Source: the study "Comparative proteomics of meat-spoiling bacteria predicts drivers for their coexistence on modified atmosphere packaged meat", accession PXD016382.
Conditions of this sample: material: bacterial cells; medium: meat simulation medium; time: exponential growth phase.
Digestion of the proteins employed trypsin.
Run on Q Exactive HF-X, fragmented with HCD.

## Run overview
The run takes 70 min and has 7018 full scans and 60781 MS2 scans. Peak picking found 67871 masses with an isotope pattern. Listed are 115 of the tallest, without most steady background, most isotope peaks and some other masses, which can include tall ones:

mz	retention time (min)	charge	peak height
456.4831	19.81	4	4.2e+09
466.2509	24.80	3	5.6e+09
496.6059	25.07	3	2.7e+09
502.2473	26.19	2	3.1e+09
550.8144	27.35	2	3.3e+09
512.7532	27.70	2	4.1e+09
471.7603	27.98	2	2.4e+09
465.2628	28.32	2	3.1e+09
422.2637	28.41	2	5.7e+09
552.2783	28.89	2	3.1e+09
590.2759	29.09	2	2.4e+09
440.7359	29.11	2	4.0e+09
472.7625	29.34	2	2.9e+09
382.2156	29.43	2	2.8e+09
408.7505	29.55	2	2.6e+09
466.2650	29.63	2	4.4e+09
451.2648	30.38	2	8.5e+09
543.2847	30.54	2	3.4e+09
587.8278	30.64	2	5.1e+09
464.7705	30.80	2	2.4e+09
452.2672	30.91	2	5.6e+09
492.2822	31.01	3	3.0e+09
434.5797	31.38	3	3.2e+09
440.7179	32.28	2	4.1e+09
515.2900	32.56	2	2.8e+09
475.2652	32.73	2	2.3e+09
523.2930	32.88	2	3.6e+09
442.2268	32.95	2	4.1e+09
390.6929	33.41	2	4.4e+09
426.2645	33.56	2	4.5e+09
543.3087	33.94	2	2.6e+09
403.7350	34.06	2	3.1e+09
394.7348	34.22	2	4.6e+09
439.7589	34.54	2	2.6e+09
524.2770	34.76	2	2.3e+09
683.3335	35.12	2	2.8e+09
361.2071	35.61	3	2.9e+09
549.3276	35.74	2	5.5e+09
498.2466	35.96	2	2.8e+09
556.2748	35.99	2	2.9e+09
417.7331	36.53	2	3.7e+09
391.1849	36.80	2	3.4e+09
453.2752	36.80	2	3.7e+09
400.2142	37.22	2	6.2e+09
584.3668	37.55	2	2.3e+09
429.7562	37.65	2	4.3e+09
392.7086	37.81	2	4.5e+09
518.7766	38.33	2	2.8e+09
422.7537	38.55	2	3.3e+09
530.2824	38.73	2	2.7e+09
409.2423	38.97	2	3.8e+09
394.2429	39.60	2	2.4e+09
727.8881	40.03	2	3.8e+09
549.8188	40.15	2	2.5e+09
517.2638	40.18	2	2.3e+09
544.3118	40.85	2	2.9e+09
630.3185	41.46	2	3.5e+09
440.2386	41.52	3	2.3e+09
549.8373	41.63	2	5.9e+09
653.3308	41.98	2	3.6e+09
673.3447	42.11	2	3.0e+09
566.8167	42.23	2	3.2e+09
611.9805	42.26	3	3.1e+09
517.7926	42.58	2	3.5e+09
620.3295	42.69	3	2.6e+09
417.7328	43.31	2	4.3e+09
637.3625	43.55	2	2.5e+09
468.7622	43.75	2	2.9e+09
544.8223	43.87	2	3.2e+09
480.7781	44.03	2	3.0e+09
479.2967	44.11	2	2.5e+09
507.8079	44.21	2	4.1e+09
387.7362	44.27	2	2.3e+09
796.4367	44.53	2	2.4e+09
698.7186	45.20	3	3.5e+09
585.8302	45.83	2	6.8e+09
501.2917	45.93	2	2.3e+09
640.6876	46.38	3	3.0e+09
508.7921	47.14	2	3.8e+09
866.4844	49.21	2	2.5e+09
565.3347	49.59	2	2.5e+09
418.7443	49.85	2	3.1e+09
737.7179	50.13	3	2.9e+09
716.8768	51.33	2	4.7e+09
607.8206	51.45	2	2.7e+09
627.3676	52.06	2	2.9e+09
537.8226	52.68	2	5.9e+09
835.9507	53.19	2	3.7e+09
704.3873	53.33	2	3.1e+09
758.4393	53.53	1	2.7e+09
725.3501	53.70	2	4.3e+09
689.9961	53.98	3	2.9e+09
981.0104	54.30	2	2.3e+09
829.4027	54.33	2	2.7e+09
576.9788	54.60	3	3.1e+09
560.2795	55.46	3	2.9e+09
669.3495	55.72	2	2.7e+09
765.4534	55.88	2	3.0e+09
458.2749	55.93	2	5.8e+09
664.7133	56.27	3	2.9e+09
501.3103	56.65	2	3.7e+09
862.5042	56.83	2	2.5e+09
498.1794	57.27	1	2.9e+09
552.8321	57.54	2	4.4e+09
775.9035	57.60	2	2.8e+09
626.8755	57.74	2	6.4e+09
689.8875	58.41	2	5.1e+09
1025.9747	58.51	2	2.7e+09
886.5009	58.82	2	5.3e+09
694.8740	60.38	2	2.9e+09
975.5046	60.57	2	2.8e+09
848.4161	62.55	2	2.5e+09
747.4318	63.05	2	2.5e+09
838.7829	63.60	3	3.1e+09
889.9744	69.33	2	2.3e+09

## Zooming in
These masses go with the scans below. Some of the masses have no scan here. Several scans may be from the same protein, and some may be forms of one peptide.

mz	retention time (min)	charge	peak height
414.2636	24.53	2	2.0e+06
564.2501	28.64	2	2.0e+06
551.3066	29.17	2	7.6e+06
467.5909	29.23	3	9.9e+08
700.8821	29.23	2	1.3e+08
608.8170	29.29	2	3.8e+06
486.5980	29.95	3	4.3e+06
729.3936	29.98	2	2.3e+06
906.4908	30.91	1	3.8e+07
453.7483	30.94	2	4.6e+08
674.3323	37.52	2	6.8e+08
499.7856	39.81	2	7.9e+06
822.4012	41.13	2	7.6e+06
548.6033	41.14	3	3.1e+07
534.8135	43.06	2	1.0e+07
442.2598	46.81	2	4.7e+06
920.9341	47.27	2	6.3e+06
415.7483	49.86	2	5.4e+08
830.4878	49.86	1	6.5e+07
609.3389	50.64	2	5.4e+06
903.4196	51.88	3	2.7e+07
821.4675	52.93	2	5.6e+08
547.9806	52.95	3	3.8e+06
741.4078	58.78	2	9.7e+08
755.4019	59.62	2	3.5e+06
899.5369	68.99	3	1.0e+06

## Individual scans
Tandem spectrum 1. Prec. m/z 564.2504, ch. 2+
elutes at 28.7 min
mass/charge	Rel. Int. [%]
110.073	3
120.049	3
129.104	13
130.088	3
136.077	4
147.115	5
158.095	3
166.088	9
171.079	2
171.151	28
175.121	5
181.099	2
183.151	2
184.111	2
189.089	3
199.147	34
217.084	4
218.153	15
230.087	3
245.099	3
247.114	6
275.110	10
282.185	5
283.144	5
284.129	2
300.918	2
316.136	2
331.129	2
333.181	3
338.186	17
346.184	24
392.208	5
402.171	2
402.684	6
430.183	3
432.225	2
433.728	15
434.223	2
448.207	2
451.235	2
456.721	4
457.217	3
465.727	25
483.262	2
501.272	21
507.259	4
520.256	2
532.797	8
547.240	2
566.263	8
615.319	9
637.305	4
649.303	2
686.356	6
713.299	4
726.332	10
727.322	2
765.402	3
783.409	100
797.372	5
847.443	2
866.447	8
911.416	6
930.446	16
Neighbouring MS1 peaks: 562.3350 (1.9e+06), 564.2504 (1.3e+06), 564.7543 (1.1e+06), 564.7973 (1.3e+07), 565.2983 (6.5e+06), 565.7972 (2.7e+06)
Fragment assignments:
136.08 immonium Y
158.10 y1-NH3
175.12 y1
189.09 a2
217.08 b2
331.13 b3
402.17 b4
432.23 y3
726.33 y5
797.37 y6
911.42 y7
Shortlist:
1. TDNAYMQER (confidence 75%)
Protein: Phosphoenolpyruvate-protein phosphotransferase (ptsP, A0AB35G1P4), if the peptide is right

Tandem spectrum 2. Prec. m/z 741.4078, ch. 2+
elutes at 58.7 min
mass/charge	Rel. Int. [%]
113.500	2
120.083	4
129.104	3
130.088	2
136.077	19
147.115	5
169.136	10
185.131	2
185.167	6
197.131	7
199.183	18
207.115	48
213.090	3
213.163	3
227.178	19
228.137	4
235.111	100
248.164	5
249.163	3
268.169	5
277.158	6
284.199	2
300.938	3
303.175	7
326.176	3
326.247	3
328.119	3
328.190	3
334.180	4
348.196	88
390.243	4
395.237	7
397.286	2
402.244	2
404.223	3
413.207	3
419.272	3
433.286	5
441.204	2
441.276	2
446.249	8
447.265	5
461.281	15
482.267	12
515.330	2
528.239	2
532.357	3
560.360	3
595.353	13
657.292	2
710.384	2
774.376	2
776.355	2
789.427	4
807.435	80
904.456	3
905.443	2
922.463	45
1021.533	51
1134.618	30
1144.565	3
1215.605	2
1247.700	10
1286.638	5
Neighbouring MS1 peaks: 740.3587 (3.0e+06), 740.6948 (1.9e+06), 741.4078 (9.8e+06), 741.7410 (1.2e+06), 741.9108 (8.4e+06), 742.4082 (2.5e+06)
Fragment assignments:
120.08 immonium F
129.10 y1-H2O
130.09 y1-NH3
136.08 immonium Y
147.12 y1
185.17 LV-CO internal
199.18 LL-CO internal
207.12 a2
213.09 DP internal
213.16 LV internal
227.18 LL internal
235.11 b2
248.16 y2
249.16 YL-CO internal
277.16 YL internal
326.18 PDL internal
326.25 LLV internal
328.12 DPD internal
328.19 LVD internal
348.20 b3
390.24 YLL internal
395.24 y3
404.22 y7++
413.21 PDLS internal
433.29 a4
441.20 DPDL internal
441.28 LLVD internal
461.28 b4
482.27 y4
595.35 y5
710.38 y6
789.43 y7-H2O
807.44 y7
904.46 y8-H2O
905.44 y8-NH3
922.46 y8
1021.53 y9
1134.62 y10
1247.70 y11
Shortlist:
1. AYLLVDPDLSFTK (confidence 99%)
Protein: Phosphoenolpyruvate-protein phosphotransferase (ptsP, A0AB35G1P4)

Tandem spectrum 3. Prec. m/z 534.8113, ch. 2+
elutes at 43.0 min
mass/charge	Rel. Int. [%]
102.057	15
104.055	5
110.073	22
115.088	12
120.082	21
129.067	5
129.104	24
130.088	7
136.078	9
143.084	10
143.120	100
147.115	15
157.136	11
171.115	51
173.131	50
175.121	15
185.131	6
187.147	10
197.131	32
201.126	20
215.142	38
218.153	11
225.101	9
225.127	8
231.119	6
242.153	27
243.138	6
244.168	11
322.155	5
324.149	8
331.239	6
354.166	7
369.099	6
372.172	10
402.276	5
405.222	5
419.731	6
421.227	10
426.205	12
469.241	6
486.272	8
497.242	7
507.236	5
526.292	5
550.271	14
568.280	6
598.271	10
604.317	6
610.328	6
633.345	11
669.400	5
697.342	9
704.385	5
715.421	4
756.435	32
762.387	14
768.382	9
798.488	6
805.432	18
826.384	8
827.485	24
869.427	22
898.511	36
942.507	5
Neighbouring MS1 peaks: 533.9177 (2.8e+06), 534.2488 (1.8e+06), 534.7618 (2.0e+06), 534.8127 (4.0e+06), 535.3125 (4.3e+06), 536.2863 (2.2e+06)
Fragment assignments:
129.10 y1-H2O
130.09 y1-NH3
143.12 a2
147.12 y1
171.12 b2
201.13 y2-NH3
218.15 y2
242.15 b3
331.24 y3
402.28 y4
497.24 b6
669.40 y7
756.44 y8
898.51 y10
Shortlist:
1. GIAASN[Ammonia-loss]GIAIAK (confidence 70%)
Protein: Phosphoenolpyruvate-protein phosphotransferase (ptsP, A0AB35G1P4), if the peptide is right

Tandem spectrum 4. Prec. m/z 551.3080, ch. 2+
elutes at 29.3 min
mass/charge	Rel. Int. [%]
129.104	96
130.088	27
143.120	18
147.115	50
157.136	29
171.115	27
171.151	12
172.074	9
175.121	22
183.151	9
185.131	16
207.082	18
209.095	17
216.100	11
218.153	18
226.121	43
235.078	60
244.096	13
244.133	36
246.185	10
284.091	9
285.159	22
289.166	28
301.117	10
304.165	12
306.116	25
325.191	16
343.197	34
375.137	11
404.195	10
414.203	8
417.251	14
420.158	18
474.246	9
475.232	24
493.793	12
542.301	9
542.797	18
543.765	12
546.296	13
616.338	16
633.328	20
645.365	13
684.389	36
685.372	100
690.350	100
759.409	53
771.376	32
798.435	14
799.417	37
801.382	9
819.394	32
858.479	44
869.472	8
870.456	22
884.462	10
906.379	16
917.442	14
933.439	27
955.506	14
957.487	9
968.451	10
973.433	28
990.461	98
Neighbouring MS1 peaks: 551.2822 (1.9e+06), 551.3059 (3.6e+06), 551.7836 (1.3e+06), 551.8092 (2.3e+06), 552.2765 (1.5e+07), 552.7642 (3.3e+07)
Fragment assignments:
129.10 y1-H2O
130.09 y1-NH3
147.12 y1
226.12 b2-H2O
244.13 b2
246.19 y2
285.16 VNA internal
325.19 b3-H2O
414.20 VNAE internal
493.79 y9++
542.30 precursor-H2O++
542.80 precursor-NH3++
645.37 y6
759.41 y7
858.48 y8
955.51 b9
Shortlist:
1. DKVNAEQAVK (confidence 99%)
Protein: Phosphoenolpyruvate-protein phosphotransferase (ptsP, A0AB35G1P4)

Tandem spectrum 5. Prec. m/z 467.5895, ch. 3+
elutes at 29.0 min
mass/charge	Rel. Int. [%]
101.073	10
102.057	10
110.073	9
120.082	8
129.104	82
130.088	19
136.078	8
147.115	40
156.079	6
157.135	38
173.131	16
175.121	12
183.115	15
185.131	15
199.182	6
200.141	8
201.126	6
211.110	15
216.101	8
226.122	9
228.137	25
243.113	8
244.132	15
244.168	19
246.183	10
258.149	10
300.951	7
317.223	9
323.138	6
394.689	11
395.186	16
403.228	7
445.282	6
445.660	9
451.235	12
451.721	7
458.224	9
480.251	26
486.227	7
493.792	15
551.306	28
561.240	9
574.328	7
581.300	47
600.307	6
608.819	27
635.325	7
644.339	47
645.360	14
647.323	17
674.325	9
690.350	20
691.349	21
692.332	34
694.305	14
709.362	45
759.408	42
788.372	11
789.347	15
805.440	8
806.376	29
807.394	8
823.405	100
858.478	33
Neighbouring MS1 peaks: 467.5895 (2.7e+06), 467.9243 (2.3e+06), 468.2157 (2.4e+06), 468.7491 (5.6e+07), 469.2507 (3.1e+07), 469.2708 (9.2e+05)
Against scan 4, the neutral mass is about 299.15 Da heavier. The peaks in common include that scan's y1, y2, y6, y7, y8 and y9++.
Fragment assignments:
101.07 immonium Q
102.06 immonium E
129.10 y1-H2O
130.09 y1-NH3
147.12 y1
157.14 a2
185.13 b2
246.18 y2
317.22 y3
445.28 y4
493.79 y9++
551.31 y10++
574.33 y5
600.31 y11-NH3++
608.82 y11++
644.34 y12++
645.36 y6
759.41 y7
858.48 y8
Shortlist:
1. IADDKVNAEQAVK (confidence 99%)
Protein: Phosphoenolpyruvate-protein phosphotransferase (ptsP, A0AB35G1P4)

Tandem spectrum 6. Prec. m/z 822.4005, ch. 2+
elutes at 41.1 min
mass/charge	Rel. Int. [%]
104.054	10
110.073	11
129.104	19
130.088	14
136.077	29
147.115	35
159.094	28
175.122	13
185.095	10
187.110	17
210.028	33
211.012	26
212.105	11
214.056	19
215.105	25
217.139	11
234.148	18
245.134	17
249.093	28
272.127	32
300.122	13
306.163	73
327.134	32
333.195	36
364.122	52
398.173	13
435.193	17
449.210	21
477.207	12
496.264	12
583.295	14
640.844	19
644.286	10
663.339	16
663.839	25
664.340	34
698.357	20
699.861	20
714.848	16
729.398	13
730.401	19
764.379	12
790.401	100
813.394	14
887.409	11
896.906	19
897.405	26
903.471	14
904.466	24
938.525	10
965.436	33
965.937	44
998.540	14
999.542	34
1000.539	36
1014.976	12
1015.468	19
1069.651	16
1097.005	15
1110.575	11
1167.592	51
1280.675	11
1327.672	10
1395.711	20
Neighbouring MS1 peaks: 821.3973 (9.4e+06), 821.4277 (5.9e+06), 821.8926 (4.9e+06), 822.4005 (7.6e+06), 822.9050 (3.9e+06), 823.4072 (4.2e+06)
Fragment assignments:
104.05 immonium M
129.10 y1-H2O
130.09 y1-NH3
136.08 immonium Y
147.12 y1
159.09 immonium W
185.10 b2-CH4SO
249.09 b2
300.12 b3-CH4SO
333.20 y2
364.12 b3
449.21 a4
477.21 b4
496.26 y3
583.30 y4
640.84 y11++
698.36 y12++
790.40 precursor-CH4SO++
813.39 precursor-H2O++
938.53 y7
1110.58 y9
1167.59 y10
1280.68 y11
1395.71 y12
Shortlist:
1. TM[Oxidation]DIGGDKNLSYWK (confidence 99%)
Protein: Phosphoenolpyruvate-protein phosphotransferase (ptsP, A0AB35G1P4)

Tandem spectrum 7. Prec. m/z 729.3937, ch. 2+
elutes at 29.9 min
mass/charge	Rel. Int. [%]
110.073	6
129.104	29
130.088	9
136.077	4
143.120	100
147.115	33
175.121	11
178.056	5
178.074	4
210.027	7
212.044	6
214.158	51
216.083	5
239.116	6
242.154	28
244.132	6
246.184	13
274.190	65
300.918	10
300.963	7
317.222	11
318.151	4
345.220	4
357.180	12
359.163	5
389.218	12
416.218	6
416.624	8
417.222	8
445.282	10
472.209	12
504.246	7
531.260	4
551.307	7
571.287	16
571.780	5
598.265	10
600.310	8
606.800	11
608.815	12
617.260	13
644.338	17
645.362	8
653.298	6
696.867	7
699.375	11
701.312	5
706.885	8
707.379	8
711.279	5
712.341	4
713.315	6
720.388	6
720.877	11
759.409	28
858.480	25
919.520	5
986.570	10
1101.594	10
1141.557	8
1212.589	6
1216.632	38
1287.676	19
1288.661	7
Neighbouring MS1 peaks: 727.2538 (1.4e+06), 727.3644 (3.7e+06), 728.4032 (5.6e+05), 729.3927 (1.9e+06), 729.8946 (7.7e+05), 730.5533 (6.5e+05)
Compared with scan 5, this peptide measures about 57.03 Da heavier. Shared peaks include scan 5's y3, y4, y6, y7, y8, y10++, y11++ and y12++. Shifted by that mass: scan 5's b2 to 242.15.
Fragment assignments:
129.10 y1-H2O
130.09 y1-NH3
143.12 a1
147.12 y1
214.16 a2
242.15 b2
244.13 DK internal
246.18 y2
317.22 y3
357.18 b3
359.16 DDK internal
445.28 y4
472.21 b4
551.31 y10++
571.29 b10++
600.31 b5
606.80 b11++
608.82 y11++
644.34 y12++
645.36 y6
699.38 b6
720.39 precursor-H2O++
720.88 precursor-NH3++
759.41 y7
858.48 y8
986.57 y9
1101.59 y10
1141.56 b10
1212.59 b11
1216.63 y11
1287.68 y12
Shortlist:
1. [Carbamidomethyl]-IADDKVNAEQAVK (confidence 65%)
Protein: Phosphoenolpyruvate-protein phosphotransferase (ptsP, A0AB35G1P4), if the peptide is right

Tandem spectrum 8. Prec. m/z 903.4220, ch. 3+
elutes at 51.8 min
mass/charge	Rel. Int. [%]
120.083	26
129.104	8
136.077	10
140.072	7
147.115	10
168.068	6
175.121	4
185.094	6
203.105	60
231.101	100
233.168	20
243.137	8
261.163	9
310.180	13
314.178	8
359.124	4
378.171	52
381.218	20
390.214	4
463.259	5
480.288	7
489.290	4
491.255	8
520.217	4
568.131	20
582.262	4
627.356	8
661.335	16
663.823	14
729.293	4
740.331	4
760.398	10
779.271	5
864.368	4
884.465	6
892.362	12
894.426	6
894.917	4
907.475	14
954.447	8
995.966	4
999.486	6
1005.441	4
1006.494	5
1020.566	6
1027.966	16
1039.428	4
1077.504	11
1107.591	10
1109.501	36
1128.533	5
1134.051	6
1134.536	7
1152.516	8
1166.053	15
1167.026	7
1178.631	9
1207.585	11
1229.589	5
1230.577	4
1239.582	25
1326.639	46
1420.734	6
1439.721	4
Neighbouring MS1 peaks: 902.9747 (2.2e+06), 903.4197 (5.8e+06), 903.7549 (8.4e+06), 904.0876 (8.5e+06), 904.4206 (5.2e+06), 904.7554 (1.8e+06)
Fragment assignments:
120.08 immonium F
129.10 y1-H2O
136.08 immonium Y
147.12 y1
203.11 a2
231.10 b2
233.17 FL-CO internal
261.16 FL internal
310.18 y2
378.17 b3
381.22 y3
463.26 y4-NH3
480.29 y4
491.26 b4
627.36 y5
663.82 y11++
740.33 b12++
884.47 y7
954.45 y16++
995.97 y17-CH4SO++
999.49 y8
1027.97 y17++
1077.50 y18-CH4SO++
1109.50 y18++
1128.53 y9
1207.59 y20-CH4SO++
1229.59 y10
1230.58 y20-H2O++
1239.58 y20++
1326.64 y11
1439.72 y12
Shortlist:
1. TEFLYM[Oxidation]ESDHLPTEDEQFVAYK (confidence 99%)
Protein: Phosphoenolpyruvate-protein phosphotransferase (ptsP, A0AB35G1P4)
Apparently also in the isolation window: IEAAGGQASLFVGDVQSR, charge 2, m/z 902.98; its peaks: y1 175.12, b2 243.14, b3 314.18, y3 390.21, y6 661.34, y8 907.48, y9 1020.57, y10 1107.59, y11 1178.63, y14 1420.73

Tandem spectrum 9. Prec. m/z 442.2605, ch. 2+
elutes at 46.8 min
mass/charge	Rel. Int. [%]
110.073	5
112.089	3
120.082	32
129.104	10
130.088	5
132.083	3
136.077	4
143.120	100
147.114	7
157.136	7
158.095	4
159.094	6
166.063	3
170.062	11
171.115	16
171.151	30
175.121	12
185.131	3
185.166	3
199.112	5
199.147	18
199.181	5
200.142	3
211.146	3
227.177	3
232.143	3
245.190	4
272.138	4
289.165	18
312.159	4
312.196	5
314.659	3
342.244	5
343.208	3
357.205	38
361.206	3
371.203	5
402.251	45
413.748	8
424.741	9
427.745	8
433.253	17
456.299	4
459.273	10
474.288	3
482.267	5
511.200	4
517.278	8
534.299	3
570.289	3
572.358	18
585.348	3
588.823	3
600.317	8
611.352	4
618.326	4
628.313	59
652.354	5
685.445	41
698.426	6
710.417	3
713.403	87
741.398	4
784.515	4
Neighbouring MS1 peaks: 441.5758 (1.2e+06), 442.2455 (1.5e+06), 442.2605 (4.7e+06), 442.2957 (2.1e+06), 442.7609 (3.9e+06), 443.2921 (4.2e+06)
Fragment assignments:
112.09 immonium R-NH3
143.12 a2
158.10 y1-NH3
171.12 b2
175.12 y1
199.18 IL-CO internal
227.18 IL internal
232.14 y2
272.14 y3-NH3
289.17 y3
312.16 LT[Dehydrated]D internal
357.21 y7++
402.25 y4
413.75 y8++
433.25 precursor-H2O++
482.27 b5
517.28 y5
600.32 y6
713.40 y7
Shortlist:
1. GILT[Dehydrated]DLGGR (confidence 85%)
Protein: Phosphoenolpyruvate-protein phosphotransferase (ptsP, A0AB35G1P4)

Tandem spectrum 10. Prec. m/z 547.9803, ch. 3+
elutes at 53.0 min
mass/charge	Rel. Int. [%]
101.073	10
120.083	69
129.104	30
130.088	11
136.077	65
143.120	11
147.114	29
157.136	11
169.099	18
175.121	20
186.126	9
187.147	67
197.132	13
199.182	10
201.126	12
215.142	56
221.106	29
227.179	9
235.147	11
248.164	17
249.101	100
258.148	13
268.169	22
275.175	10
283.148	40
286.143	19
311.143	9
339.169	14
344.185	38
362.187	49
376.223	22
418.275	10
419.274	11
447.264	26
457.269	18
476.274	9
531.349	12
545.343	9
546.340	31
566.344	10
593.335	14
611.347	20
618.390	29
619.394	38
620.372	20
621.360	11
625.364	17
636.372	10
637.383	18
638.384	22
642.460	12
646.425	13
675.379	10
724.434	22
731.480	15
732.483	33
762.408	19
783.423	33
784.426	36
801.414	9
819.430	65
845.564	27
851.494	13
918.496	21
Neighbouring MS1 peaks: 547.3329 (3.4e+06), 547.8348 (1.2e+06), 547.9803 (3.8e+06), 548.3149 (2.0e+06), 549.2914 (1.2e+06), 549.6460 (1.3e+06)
Fragment assignments:
101.07 immonium Q
129.10 y1-H2O
130.09 y1-NH3
147.11 y1
187.15 a2
197.13 b2-H2O
215.14 b2
258.15 y2-NH3
268.17 PAV internal
275.18 y2
344.19 b3
376.22 y3
447.26 y4
457.27 b4
593.34 y12++
625.36 b6
675.38 y6
724.43 b7
762.41 y7
801.41 y8-H2O
819.43 y8
918.50 y9
Shortlist:
1. TLEIPAVVGSEVATQK (confidence 99%)
Protein: Phosphoenolpyruvate-protein phosphotransferase (ptsP, A0AB35G1P4)

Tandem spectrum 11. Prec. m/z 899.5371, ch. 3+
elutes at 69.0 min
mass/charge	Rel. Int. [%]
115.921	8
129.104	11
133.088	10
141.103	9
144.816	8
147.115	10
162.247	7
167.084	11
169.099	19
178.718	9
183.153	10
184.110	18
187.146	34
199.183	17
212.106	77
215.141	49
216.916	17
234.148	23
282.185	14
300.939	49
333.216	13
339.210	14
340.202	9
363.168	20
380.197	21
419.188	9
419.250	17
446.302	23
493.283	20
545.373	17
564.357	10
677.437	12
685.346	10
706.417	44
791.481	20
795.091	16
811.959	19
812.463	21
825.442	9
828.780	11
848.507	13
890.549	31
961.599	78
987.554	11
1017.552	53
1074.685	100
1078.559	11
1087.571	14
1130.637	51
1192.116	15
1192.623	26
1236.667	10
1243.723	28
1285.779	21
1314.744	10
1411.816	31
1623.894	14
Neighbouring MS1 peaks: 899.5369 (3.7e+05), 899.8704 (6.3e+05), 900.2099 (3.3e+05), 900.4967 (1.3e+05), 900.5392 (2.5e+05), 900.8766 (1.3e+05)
Fragment assignments:
129.10 y1-H2O
141.10 PA-CO internal
147.12 y1
169.10 PA internal
184.11 PN-CO internal
199.18 a2
212.11 PN internal
215.14 y4-NH3++
234.15 y2
282.19 ALP internal
333.22 y3
380.20 PNPA internal
446.30 y4
493.28 PNPAL internal
545.37 y5
564.36 b5
677.44 b6
706.42 y13++
791.48 b7
811.96 y15++
812.46 y15++ iso1
890.55 b8
961.60 b9
1017.55 y9
1074.69 b10
1130.64 y10
1243.72 y11
1285.78 b12
1314.74 y12
1411.82 y13
Shortlist:
1. ILSHLLNVALPNPALIDEEVVLVSK (confidence 99%)
Protein: Phosphoenolpyruvate-protein phosphotransferase (ptsP, A0AB35G1P4)

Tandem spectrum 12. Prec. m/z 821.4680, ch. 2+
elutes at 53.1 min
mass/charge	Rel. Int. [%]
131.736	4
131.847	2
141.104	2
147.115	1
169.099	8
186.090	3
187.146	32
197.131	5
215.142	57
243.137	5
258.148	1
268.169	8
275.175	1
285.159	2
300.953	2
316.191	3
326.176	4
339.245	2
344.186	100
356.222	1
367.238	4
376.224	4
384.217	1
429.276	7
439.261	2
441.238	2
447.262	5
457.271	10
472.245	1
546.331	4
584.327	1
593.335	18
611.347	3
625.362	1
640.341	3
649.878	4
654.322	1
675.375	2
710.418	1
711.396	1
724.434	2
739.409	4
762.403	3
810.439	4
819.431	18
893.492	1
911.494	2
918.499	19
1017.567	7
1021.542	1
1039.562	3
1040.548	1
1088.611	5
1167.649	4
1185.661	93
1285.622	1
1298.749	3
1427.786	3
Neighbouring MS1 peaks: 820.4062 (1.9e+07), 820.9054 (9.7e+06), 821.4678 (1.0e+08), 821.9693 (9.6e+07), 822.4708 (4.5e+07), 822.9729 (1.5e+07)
Same neutral mass as scan 10, in a different charge state and at about the same time. Recurring here: scan 10's y2, y3, y4, y6, y7, y8, y9 and y12++.
Fragment assignments:
141.10 PA-CO internal
147.12 y1
169.10 PA internal
187.15 a2
197.13 b2-H2O
215.14 b2
243.14 LE internal
258.15 y2-NH3
268.17 PAV internal
275.18 y2
316.19 a3
326.18 b3-H2O
344.19 b3
356.22 LEI internal
367.24 PAVV internal
376.22 y3
429.28 a4
439.26 b4-H2O
447.26 y4
457.27 b4
546.33 y5
584.33 y12-H2O++
593.34 y12++
625.36 b6
649.88 y13++
675.38 y6
724.43 b7
762.40 y7
819.43 y8
918.50 y9
1017.57 y10
1088.61 y11
1167.65 y12-H2O
1185.66 y12
1298.75 y13
1427.79 y14
Shortlist:
1. TLEIPAVVGSEVATQK (confidence 99%)
Protein: Phosphoenolpyruvate-protein phosphotransferase (ptsP, A0AB35G1P4)

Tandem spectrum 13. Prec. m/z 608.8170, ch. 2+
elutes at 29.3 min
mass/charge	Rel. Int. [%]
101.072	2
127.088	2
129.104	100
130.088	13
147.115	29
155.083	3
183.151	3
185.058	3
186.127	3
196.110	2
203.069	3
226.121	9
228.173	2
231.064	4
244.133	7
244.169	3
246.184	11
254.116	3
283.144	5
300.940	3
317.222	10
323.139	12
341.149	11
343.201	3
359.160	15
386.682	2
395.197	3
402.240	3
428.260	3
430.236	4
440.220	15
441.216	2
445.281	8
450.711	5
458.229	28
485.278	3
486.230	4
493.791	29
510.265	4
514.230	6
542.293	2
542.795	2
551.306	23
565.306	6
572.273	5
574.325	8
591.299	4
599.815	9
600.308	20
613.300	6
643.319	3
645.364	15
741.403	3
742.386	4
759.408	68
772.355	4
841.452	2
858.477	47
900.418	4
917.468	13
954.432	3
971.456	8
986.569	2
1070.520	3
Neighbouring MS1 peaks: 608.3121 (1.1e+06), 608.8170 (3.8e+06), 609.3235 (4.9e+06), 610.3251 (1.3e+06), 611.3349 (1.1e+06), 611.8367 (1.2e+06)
Relative to scan 4, the neutral mass is about 115.02 Da heavier. Shared peaks include scan 4's y1, y2, y6, y7, y8 and y9++. Shifted by that mass: that scan's b2 to 359.16 (b3 here), b9 to 1070.52 (b10 here).
Fragment assignments:
101.07 immonium Q
129.10 y1-H2O
130.09 y1-NH3
147.12 y1
203.07 a2
228.17 y2-H2O
231.06 b2
244.13 DK internal
246.18 y2
317.22 y3
341.15 b3-H2O
343.20 DKV internal
359.16 b3
386.68 b7++
428.26 y4-NH3
430.24 a4
440.22 b4-H2O
445.28 y4
450.71 b8++
458.23 b4
485.28 y9-NH3++
486.23 b9++
493.79 y9++
542.80 y10-NH3++
551.31 y10++
572.27 b5
574.33 y5
599.82 precursor-H2O++
600.31 precursor-NH3++
643.32 b6
645.36 y6
741.40 y7-H2O
742.39 y7-NH3
759.41 y7
772.36 b7
841.45 y8-NH3
858.48 y8
900.42 b8
954.43 b9-NH3
971.46 b9
986.57 y9
1070.52 b10
Shortlist:
1. DDKVNAEQAVK (confidence 99%)
Protein: Phosphoenolpyruvate-protein phosphotransferase (ptsP, A0AB35G1P4)

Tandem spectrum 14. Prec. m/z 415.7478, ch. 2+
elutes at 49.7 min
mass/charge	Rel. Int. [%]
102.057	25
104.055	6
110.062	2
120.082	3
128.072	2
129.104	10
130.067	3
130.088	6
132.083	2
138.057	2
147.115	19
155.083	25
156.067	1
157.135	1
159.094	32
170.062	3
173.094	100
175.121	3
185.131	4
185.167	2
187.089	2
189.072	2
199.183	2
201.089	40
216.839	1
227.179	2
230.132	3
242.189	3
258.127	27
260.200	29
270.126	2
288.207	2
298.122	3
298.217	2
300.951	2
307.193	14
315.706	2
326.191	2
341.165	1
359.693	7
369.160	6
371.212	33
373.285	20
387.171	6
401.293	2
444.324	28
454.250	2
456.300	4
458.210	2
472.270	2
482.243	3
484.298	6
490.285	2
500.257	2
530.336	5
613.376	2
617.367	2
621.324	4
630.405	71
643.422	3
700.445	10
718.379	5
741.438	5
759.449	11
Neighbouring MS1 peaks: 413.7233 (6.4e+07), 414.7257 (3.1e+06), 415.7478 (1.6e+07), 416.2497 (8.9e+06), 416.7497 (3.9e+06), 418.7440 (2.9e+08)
Fragment assignments:
102.06 immonium E
129.10 y1-H2O
130.09 y1-NH3
147.12 y1
157.14 AL-CO internal
159.09 immonium W
173.09 a2
185.13 AL internal
199.18 LL-CO internal
201.09 b2
227.18 LL internal
230.13 WA-CO internal
242.19 y2-H2O
258.13 WA internal
260.20 y2
298.22 ALL internal
307.19 y5-NH3++
315.71 y5++
369.16 b3-H2O
371.21 WAL internal
373.29 y3
387.17 b3
444.32 y4
458.21 b4
484.30 WALL internal
500.26 EWAL internal
613.38 y5-NH3
630.41 y5
741.44 y6-H2O
759.45 y6
Shortlist:
1. AEWALLK (confidence 99%)
Protein: Phosphoenolpyruvate-protein phosphotransferase (ptsP, A0AB35G1P4)
Apparently also in the isolation window: MGIEILR, charge 2, m/z 416.25; its peaks: y1 175.12, b2 189.07, y2 288.21, y3 401.29, y4 530.34, y5 643.42, y6 700.45

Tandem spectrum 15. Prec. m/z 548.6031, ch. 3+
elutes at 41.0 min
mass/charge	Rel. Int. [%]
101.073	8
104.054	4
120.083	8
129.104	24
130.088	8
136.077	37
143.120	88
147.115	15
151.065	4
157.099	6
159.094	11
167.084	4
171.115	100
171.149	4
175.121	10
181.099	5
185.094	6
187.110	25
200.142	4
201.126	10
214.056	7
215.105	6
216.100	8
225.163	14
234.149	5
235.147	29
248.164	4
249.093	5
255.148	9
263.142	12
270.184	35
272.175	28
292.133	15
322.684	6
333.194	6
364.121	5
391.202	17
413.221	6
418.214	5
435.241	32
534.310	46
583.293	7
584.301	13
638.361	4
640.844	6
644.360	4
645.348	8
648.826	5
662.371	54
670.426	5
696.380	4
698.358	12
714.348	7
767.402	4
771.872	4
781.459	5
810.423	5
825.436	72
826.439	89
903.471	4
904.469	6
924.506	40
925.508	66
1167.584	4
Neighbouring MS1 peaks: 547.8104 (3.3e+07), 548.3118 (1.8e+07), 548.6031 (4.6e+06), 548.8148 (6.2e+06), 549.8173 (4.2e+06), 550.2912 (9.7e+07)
The same neutral mass as scan 6, at another charge and at about the same time. Shared peaks include that scan's b2, b3, y1, y2, y4, y10, y11++ and y12++.
Fragment assignments:
104.05 immonium M
129.10 y1-H2O
130.09 y1-NH3
136.08 immonium Y
147.12 y1
159.09 immonium W
185.09 b2-CH4SO
249.09 b2
333.19 y2
364.12 b3
583.29 y4
584.30 y10++
640.84 y11++
696.38 y5
698.36 y12++
771.87 y13++
810.42 y6
1167.58 y10
Shortlist:
1. TM[Oxidation]DIGGDKNLSYWK (confidence 90%)
Protein: Phosphoenolpyruvate-protein phosphotransferase (ptsP, A0AB35G1P4)
Apparently also in the isolation window: AVVYQVYPR, charge 2, m/z 547.81; its peaks: b2 171.12, y1 175.12, b3 270.18, y2 272.18, y3 435.24, y4 534.31, y5 662.37, y6 825.44, y7 924.51

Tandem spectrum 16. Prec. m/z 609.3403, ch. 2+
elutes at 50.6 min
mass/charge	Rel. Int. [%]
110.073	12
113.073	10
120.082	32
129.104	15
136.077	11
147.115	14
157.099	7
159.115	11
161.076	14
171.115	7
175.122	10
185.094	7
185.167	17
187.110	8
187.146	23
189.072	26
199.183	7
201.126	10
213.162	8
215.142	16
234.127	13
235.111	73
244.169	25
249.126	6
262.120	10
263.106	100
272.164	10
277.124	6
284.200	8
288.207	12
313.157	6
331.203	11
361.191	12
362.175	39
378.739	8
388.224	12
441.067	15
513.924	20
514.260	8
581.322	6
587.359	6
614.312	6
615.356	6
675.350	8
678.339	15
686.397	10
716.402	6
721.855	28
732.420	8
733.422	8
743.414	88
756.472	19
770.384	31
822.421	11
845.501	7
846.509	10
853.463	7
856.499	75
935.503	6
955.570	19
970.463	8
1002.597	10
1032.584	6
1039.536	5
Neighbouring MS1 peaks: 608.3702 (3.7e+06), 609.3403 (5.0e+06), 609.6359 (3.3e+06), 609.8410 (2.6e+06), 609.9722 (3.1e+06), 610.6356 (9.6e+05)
Fragment assignments:
120.08 immonium F
129.10 y1-H2O
147.12 y1
157.10 SP-CO internal
171.12 LG internal
185.09 SP internal
185.17 VL-CO internal
213.16 VL internal
235.11 a2
244.17 y2
263.11 b2
331.20 y3
362.18 b3
388.22 y4
615.36 y6
686.40 y7
743.41 y8
856.50 y9
955.57 y10
Shortlist:
1. N[Deamidated]FVLGANIGSPK (confidence 98%)
Protein: Phosphoenolpyruvate-protein phosphotransferase (ptsP, A0AB35G1P4)

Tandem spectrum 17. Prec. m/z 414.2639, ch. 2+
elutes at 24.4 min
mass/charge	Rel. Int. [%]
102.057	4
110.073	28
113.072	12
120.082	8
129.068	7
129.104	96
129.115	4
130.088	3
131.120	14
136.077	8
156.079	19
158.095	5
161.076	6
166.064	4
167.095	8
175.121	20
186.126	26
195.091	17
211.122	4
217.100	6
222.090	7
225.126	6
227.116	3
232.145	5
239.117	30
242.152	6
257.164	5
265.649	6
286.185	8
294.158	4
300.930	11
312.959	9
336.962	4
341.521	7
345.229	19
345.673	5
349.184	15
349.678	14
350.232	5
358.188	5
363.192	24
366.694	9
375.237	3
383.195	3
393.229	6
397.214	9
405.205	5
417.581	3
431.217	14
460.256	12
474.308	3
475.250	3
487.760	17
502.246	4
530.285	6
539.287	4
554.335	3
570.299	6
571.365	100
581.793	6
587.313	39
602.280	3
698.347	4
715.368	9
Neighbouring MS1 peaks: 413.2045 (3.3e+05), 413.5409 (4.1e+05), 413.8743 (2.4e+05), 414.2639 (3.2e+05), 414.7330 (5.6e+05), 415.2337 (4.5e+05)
Fragment assignments:
129.07 b2
129.12 immonium R
158.10 y1-NH3
175.12 y1
257.16 b3
286.19 y5++
350.23 y6++
375.24 y3
474.31 y4
554.34 b6
571.37 y5
Shortlist:
1. AGKPVTVR (confidence 99%)
Protein: Phosphoenolpyruvate-protein phosphotransferase (ptsP, A0AB35G1P4)

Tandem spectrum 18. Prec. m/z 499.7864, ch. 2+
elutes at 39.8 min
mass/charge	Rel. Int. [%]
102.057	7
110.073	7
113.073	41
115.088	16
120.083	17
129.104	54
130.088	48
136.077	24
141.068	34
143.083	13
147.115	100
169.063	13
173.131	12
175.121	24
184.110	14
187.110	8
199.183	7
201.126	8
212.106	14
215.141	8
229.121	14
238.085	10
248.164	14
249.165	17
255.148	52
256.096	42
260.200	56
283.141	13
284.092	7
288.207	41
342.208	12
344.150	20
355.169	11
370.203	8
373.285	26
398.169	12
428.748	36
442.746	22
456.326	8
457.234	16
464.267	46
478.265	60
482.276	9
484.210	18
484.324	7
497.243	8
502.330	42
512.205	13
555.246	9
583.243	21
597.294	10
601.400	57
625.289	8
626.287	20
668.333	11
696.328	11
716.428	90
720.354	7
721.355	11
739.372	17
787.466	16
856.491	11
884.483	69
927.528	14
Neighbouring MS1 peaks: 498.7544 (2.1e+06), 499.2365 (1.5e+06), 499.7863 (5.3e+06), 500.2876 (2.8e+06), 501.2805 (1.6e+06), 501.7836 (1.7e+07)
Fragment assignments:
102.06 immonium E
113.07 AS[Dehydrated]-CO internal
115.09 a2
129.10 y1-H2O
130.09 y1-NH3
141.07 AS[Dehydrated] internal
143.08 b2
147.12 y1
184.11 a3
201.13 VE-CO internal
212.11 b3
229.12 VE internal
238.09 S[Dehydrated]AD-H2O internal
255.15 a4
256.10 S[Dehydrated]AD internal
260.20 y2
283.14 b4
342.21 VEI internal
344.15 DVE internal
355.17 S[Dehydrated]ADV internal
373.29 y3
398.17 b5
428.75 y8++
457.23 DVEI internal
464.27 y9++
484.32 y4-H2O
497.24 b6
502.33 y4
601.40 y5
626.29 b7
716.43 y6
721.36 b8-H2O
739.37 b8
787.47 y7
856.49 y8
927.53 y9
Shortlist:
1. AAS[Dehydrated]ADVEIIK (confidence 90%)
Protein: Phosphoenolpyruvate-protein phosphotransferase (ptsP, A0AB35G1P4)

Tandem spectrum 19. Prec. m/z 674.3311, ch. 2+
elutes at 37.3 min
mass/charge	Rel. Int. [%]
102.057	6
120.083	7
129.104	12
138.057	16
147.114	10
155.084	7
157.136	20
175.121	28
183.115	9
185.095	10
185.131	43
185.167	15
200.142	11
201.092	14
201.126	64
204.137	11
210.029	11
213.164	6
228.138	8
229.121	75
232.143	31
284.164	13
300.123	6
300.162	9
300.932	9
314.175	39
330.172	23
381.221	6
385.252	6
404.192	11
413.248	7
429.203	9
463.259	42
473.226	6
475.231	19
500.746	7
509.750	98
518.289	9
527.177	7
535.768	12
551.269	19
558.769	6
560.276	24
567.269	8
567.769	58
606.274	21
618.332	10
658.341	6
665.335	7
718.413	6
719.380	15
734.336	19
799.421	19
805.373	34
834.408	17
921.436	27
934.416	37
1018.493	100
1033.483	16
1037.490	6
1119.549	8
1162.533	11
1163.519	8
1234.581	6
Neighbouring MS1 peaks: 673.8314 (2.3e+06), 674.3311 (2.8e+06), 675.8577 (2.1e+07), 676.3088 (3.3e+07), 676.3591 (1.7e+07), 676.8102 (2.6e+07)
Fragment assignments:
175.12 y1
185.10 PS internal
201.13 a2
229.12 b2
300.12 PSD internal
330.17 b3
500.75 y9-H2O++
509.75 y9++
551.27 y10-H2O++
560.28 y10++
618.33 y5
665.34 precursor-H2O++
719.38 y6
834.41 y7
921.44 y8
1018.49 y9
1119.55 y10
Shortlist:
1. DLTPSDTSQLDR (confidence 98%)
Protein: Phosphoenolpyruvate-protein phosphotransferase (ptsP, A0AB35G1P4)
Apparently also in the isolation window: IAEVEAQMAGDGR, charge 2, m/z 673.83; its peaks: b2 185.13, y2 232.14, b3 314.18, y4 404.19, b4 413.25, y5 475.23, y6 606.27, y7 734.34, y8 805.37, y9 934.42, y10 1033.48, y11 1162.53

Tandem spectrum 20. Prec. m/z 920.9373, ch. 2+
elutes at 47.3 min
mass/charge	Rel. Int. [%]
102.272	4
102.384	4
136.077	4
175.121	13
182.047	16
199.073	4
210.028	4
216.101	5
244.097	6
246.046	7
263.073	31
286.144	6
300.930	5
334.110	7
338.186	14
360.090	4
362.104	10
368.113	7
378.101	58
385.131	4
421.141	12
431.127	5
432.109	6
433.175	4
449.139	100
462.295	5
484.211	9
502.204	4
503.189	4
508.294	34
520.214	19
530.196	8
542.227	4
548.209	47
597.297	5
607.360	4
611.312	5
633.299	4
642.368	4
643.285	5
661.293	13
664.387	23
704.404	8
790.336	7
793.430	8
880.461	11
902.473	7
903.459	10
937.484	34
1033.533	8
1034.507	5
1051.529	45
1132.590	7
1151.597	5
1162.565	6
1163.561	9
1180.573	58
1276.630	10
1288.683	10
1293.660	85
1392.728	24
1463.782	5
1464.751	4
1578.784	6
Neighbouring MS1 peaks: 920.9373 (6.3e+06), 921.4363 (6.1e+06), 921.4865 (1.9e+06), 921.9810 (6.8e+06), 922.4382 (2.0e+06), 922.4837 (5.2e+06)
Fragment assignments:
136.08 immonium Y
175.12 y1
199.07 b2-CH4SO
216.10 EN-CO internal
244.10 EN internal
263.07 b2
286.14 DAV internal
334.11 M[Oxidation]DA internal
338.19 y2
360.09 b3-H2O
378.10 b3
421.14 a4
431.13 b4-H2O
449.14 b4
484.21 b5-CH4SO
508.29 y4
520.21 a5
530.20 b5-H2O
548.21 b5
597.30 b6-CH4SO
607.36 y5
633.30 a6
643.29 b6-H2O
661.29 b6
664.39 y6
790.34 b7
793.43 y7
880.46 y8
937.48 y9
1034.51 y10-NH3
1051.53 y10
1162.57 y11-H2O
1180.57 y11
1276.63 y12-NH3
1293.66 y12
1392.73 y13
1578.78 y15
Shortlist:
1. DM[Oxidation]DAVLENGSEGVGLYR (confidence 99%)
Protein: Phosphoenolpyruvate-protein phosphotransferase (ptsP, A0AB35G1P4)

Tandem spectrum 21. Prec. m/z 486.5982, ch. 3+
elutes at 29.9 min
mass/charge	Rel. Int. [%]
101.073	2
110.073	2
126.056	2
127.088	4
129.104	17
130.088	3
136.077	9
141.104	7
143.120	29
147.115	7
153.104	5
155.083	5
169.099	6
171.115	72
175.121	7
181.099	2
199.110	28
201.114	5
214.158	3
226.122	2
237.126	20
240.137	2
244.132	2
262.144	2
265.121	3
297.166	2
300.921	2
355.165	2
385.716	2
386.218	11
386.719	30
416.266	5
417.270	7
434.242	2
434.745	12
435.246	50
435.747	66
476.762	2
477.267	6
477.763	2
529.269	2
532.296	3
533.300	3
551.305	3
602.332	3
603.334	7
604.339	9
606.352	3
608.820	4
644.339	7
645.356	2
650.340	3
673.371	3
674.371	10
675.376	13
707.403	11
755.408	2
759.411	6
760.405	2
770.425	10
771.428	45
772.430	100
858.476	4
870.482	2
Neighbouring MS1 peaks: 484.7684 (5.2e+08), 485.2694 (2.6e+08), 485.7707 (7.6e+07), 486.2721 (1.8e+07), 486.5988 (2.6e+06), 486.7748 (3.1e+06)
Relative to scan 5, the neutral mass is about 57.03 Da heavier. Shared peaks include that scan's y1, y7, y8, y10++, y11++ and y12++.
Fragment assignments:
101.07 immonium Q
129.10 y1-H2O
130.09 y1-NH3
143.12 a1
147.12 y1
171.12 b1
214.16 a2
551.31 y10++
608.82 y11++
644.34 y12++
759.41 y7
858.48 y8
Shortlist:
1. [Carbamidomethyl]-IADDKVNAEQAVK (confidence 90%)
Protein: Phosphoenolpyruvate-protein phosphotransferase (ptsP, A0AB35G1P4)

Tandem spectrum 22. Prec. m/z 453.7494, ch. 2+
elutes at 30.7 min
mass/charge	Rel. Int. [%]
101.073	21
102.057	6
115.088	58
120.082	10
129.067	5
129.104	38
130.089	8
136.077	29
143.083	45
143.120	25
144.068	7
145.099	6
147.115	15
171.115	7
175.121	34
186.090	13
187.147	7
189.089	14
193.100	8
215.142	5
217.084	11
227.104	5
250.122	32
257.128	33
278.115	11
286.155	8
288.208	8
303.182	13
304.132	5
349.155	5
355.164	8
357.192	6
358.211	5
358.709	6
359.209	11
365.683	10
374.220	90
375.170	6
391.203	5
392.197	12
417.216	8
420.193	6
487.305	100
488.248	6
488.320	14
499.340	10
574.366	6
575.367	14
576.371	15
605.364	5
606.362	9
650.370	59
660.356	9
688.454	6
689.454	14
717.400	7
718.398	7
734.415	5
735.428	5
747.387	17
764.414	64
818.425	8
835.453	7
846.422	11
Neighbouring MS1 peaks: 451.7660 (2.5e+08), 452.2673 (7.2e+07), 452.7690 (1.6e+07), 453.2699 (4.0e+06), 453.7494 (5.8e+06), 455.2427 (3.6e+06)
Fragment assignments:
101.07 immonium Q
115.09 a2
136.08 immonium Y
143.08 b2
175.12 y1
186.09 AN internal
250.12 NY-CO internal
257.13 b3
278.12 NY internal
286.16 y2-NH3
303.18 y2
349.16 ANY internal
357.19 y3-NH3
374.22 y3
391.20 NYL internal
392.20 a4
420.19 b4
487.31 y4
650.37 y5
747.39 y6-NH3
764.41 y6
818.43 y7-NH3
835.45 y7
Shortlist:
1. AANYLAQR (confidence 99%)
Protein: Phosphoenolpyruvate-protein phosphotransferase (ptsP, A0AB35G1P4)

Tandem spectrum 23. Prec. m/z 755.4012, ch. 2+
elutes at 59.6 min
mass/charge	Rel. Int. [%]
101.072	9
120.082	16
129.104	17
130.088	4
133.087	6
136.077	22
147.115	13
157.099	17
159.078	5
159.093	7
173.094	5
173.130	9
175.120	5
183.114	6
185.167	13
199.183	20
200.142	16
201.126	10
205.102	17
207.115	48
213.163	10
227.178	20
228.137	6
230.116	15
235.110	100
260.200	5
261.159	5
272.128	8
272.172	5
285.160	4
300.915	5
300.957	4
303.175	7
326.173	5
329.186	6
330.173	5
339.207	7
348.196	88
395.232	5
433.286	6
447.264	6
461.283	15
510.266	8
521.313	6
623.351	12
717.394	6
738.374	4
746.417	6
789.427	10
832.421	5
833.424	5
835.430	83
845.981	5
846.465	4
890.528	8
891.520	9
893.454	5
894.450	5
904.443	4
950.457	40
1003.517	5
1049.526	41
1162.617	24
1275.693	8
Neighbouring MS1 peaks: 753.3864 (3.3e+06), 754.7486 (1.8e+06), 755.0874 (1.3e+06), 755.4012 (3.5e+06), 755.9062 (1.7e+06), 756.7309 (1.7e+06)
Compared with scan 2, this peptide measures about 27.99 Da heavier. The peaks in common include scan 2's b2, b3, b4, y1 and y3. Moved by the same mass: that scan's y4 to 510.27, y5 to 623.35, y6 to 738.37, y7 to 835.43, y8 to 950.46.
Fragment assignments:
120.08 immonium F
129.10 y1-H2O
130.09 y1-NH3
136.08 immonium Y
147.12 y1
185.17 LV-CO internal
199.18 LL-CO internal
207.12 a2
213.16 LV internal
227.18 LL internal
235.11 b2
326.17 PDL internal
348.20 b3
395.23 y3
433.29 a4
461.28 b4
510.27 y4
623.35 y5
738.37 y6
835.43 y7
950.46 y8
1049.53 y9
1162.62 y10
1275.69 y11
Shortlist:
1. AYLLVDPDLS[Formyl]FTK (confidence 85%)
Protein: Phosphoenolpyruvate-protein phosphotransferase (ptsP, A0AB35G1P4)

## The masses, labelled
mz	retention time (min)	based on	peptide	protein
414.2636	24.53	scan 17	AGKPVTVR	ptsP
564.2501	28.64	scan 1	TDNAYMQER (uncertain)	ptsP, if the peptide is right
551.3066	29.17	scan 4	DKVNAEQAVK	ptsP
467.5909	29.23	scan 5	IADDKVNAEQAVK	ptsP
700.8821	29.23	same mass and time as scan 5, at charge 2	IADDKVNAEQAVK	ptsP
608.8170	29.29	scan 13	DDKVNAEQAVK	ptsP
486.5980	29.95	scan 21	[Carbamidomethyl]-IADDKVNAEQAVK	ptsP
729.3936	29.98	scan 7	[Carbamidomethyl]-IADDKVNAEQAVK (uncertain)	ptsP, if the peptide is right
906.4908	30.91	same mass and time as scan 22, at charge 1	AANYLAQR	ptsP
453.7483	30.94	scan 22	AANYLAQR	ptsP
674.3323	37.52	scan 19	DLTPSDTSQLDR	ptsP
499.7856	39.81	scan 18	AAS[Dehydrated]ADVEIIK	ptsP
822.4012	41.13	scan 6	TM[Oxidation]DIGGDKNLSYWK	ptsP
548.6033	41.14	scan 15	TM[Oxidation]DIGGDKNLSYWK	ptsP
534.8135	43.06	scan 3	GIAASN[Ammonia-loss]GIAIAK (uncertain)	ptsP, if the peptide is right
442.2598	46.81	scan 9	GILT[Dehydrated]DLGGR	ptsP
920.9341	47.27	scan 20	DM[Oxidation]DAVLENGSEGVGLYR	ptsP
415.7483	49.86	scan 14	AEWALLK	ptsP
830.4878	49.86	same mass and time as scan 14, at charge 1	AEWALLK	ptsP
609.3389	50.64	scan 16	N[Deamidated]FVLGANIGSPK	ptsP
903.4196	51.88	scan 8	TEFLYM[Oxidation]ESDHLPTEDEQFVAYK	ptsP
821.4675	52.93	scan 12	TLEIPAVVGSEVATQK	ptsP
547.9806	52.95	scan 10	TLEIPAVVGSEVATQK	ptsP
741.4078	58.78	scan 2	AYLLVDPDLSFTK	ptsP
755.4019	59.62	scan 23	AYLLVDPDLS[Formyl]FTK	ptsP
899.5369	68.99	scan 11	ILSHLLNVALPNPALIDEEVVLVSK	ptsP

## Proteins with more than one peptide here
- Scans 2, 4, 5, 6, 8, 9, 10, 11, 12, 13, 14, 15, 16, 17, 18, 19, 20, 21, 22 and 23: 16 peptides of Phosphoenolpyruvate-protein phosphotransferase (ptsP, A0AB35G1P4). These scans cover residues 19-31, 50-59, 94-106, 139-175, 180-188, 198-213, 245-259, 270-320 and 327-348 of its 571 residues. Scans 1, 3 and 7 may belong here too.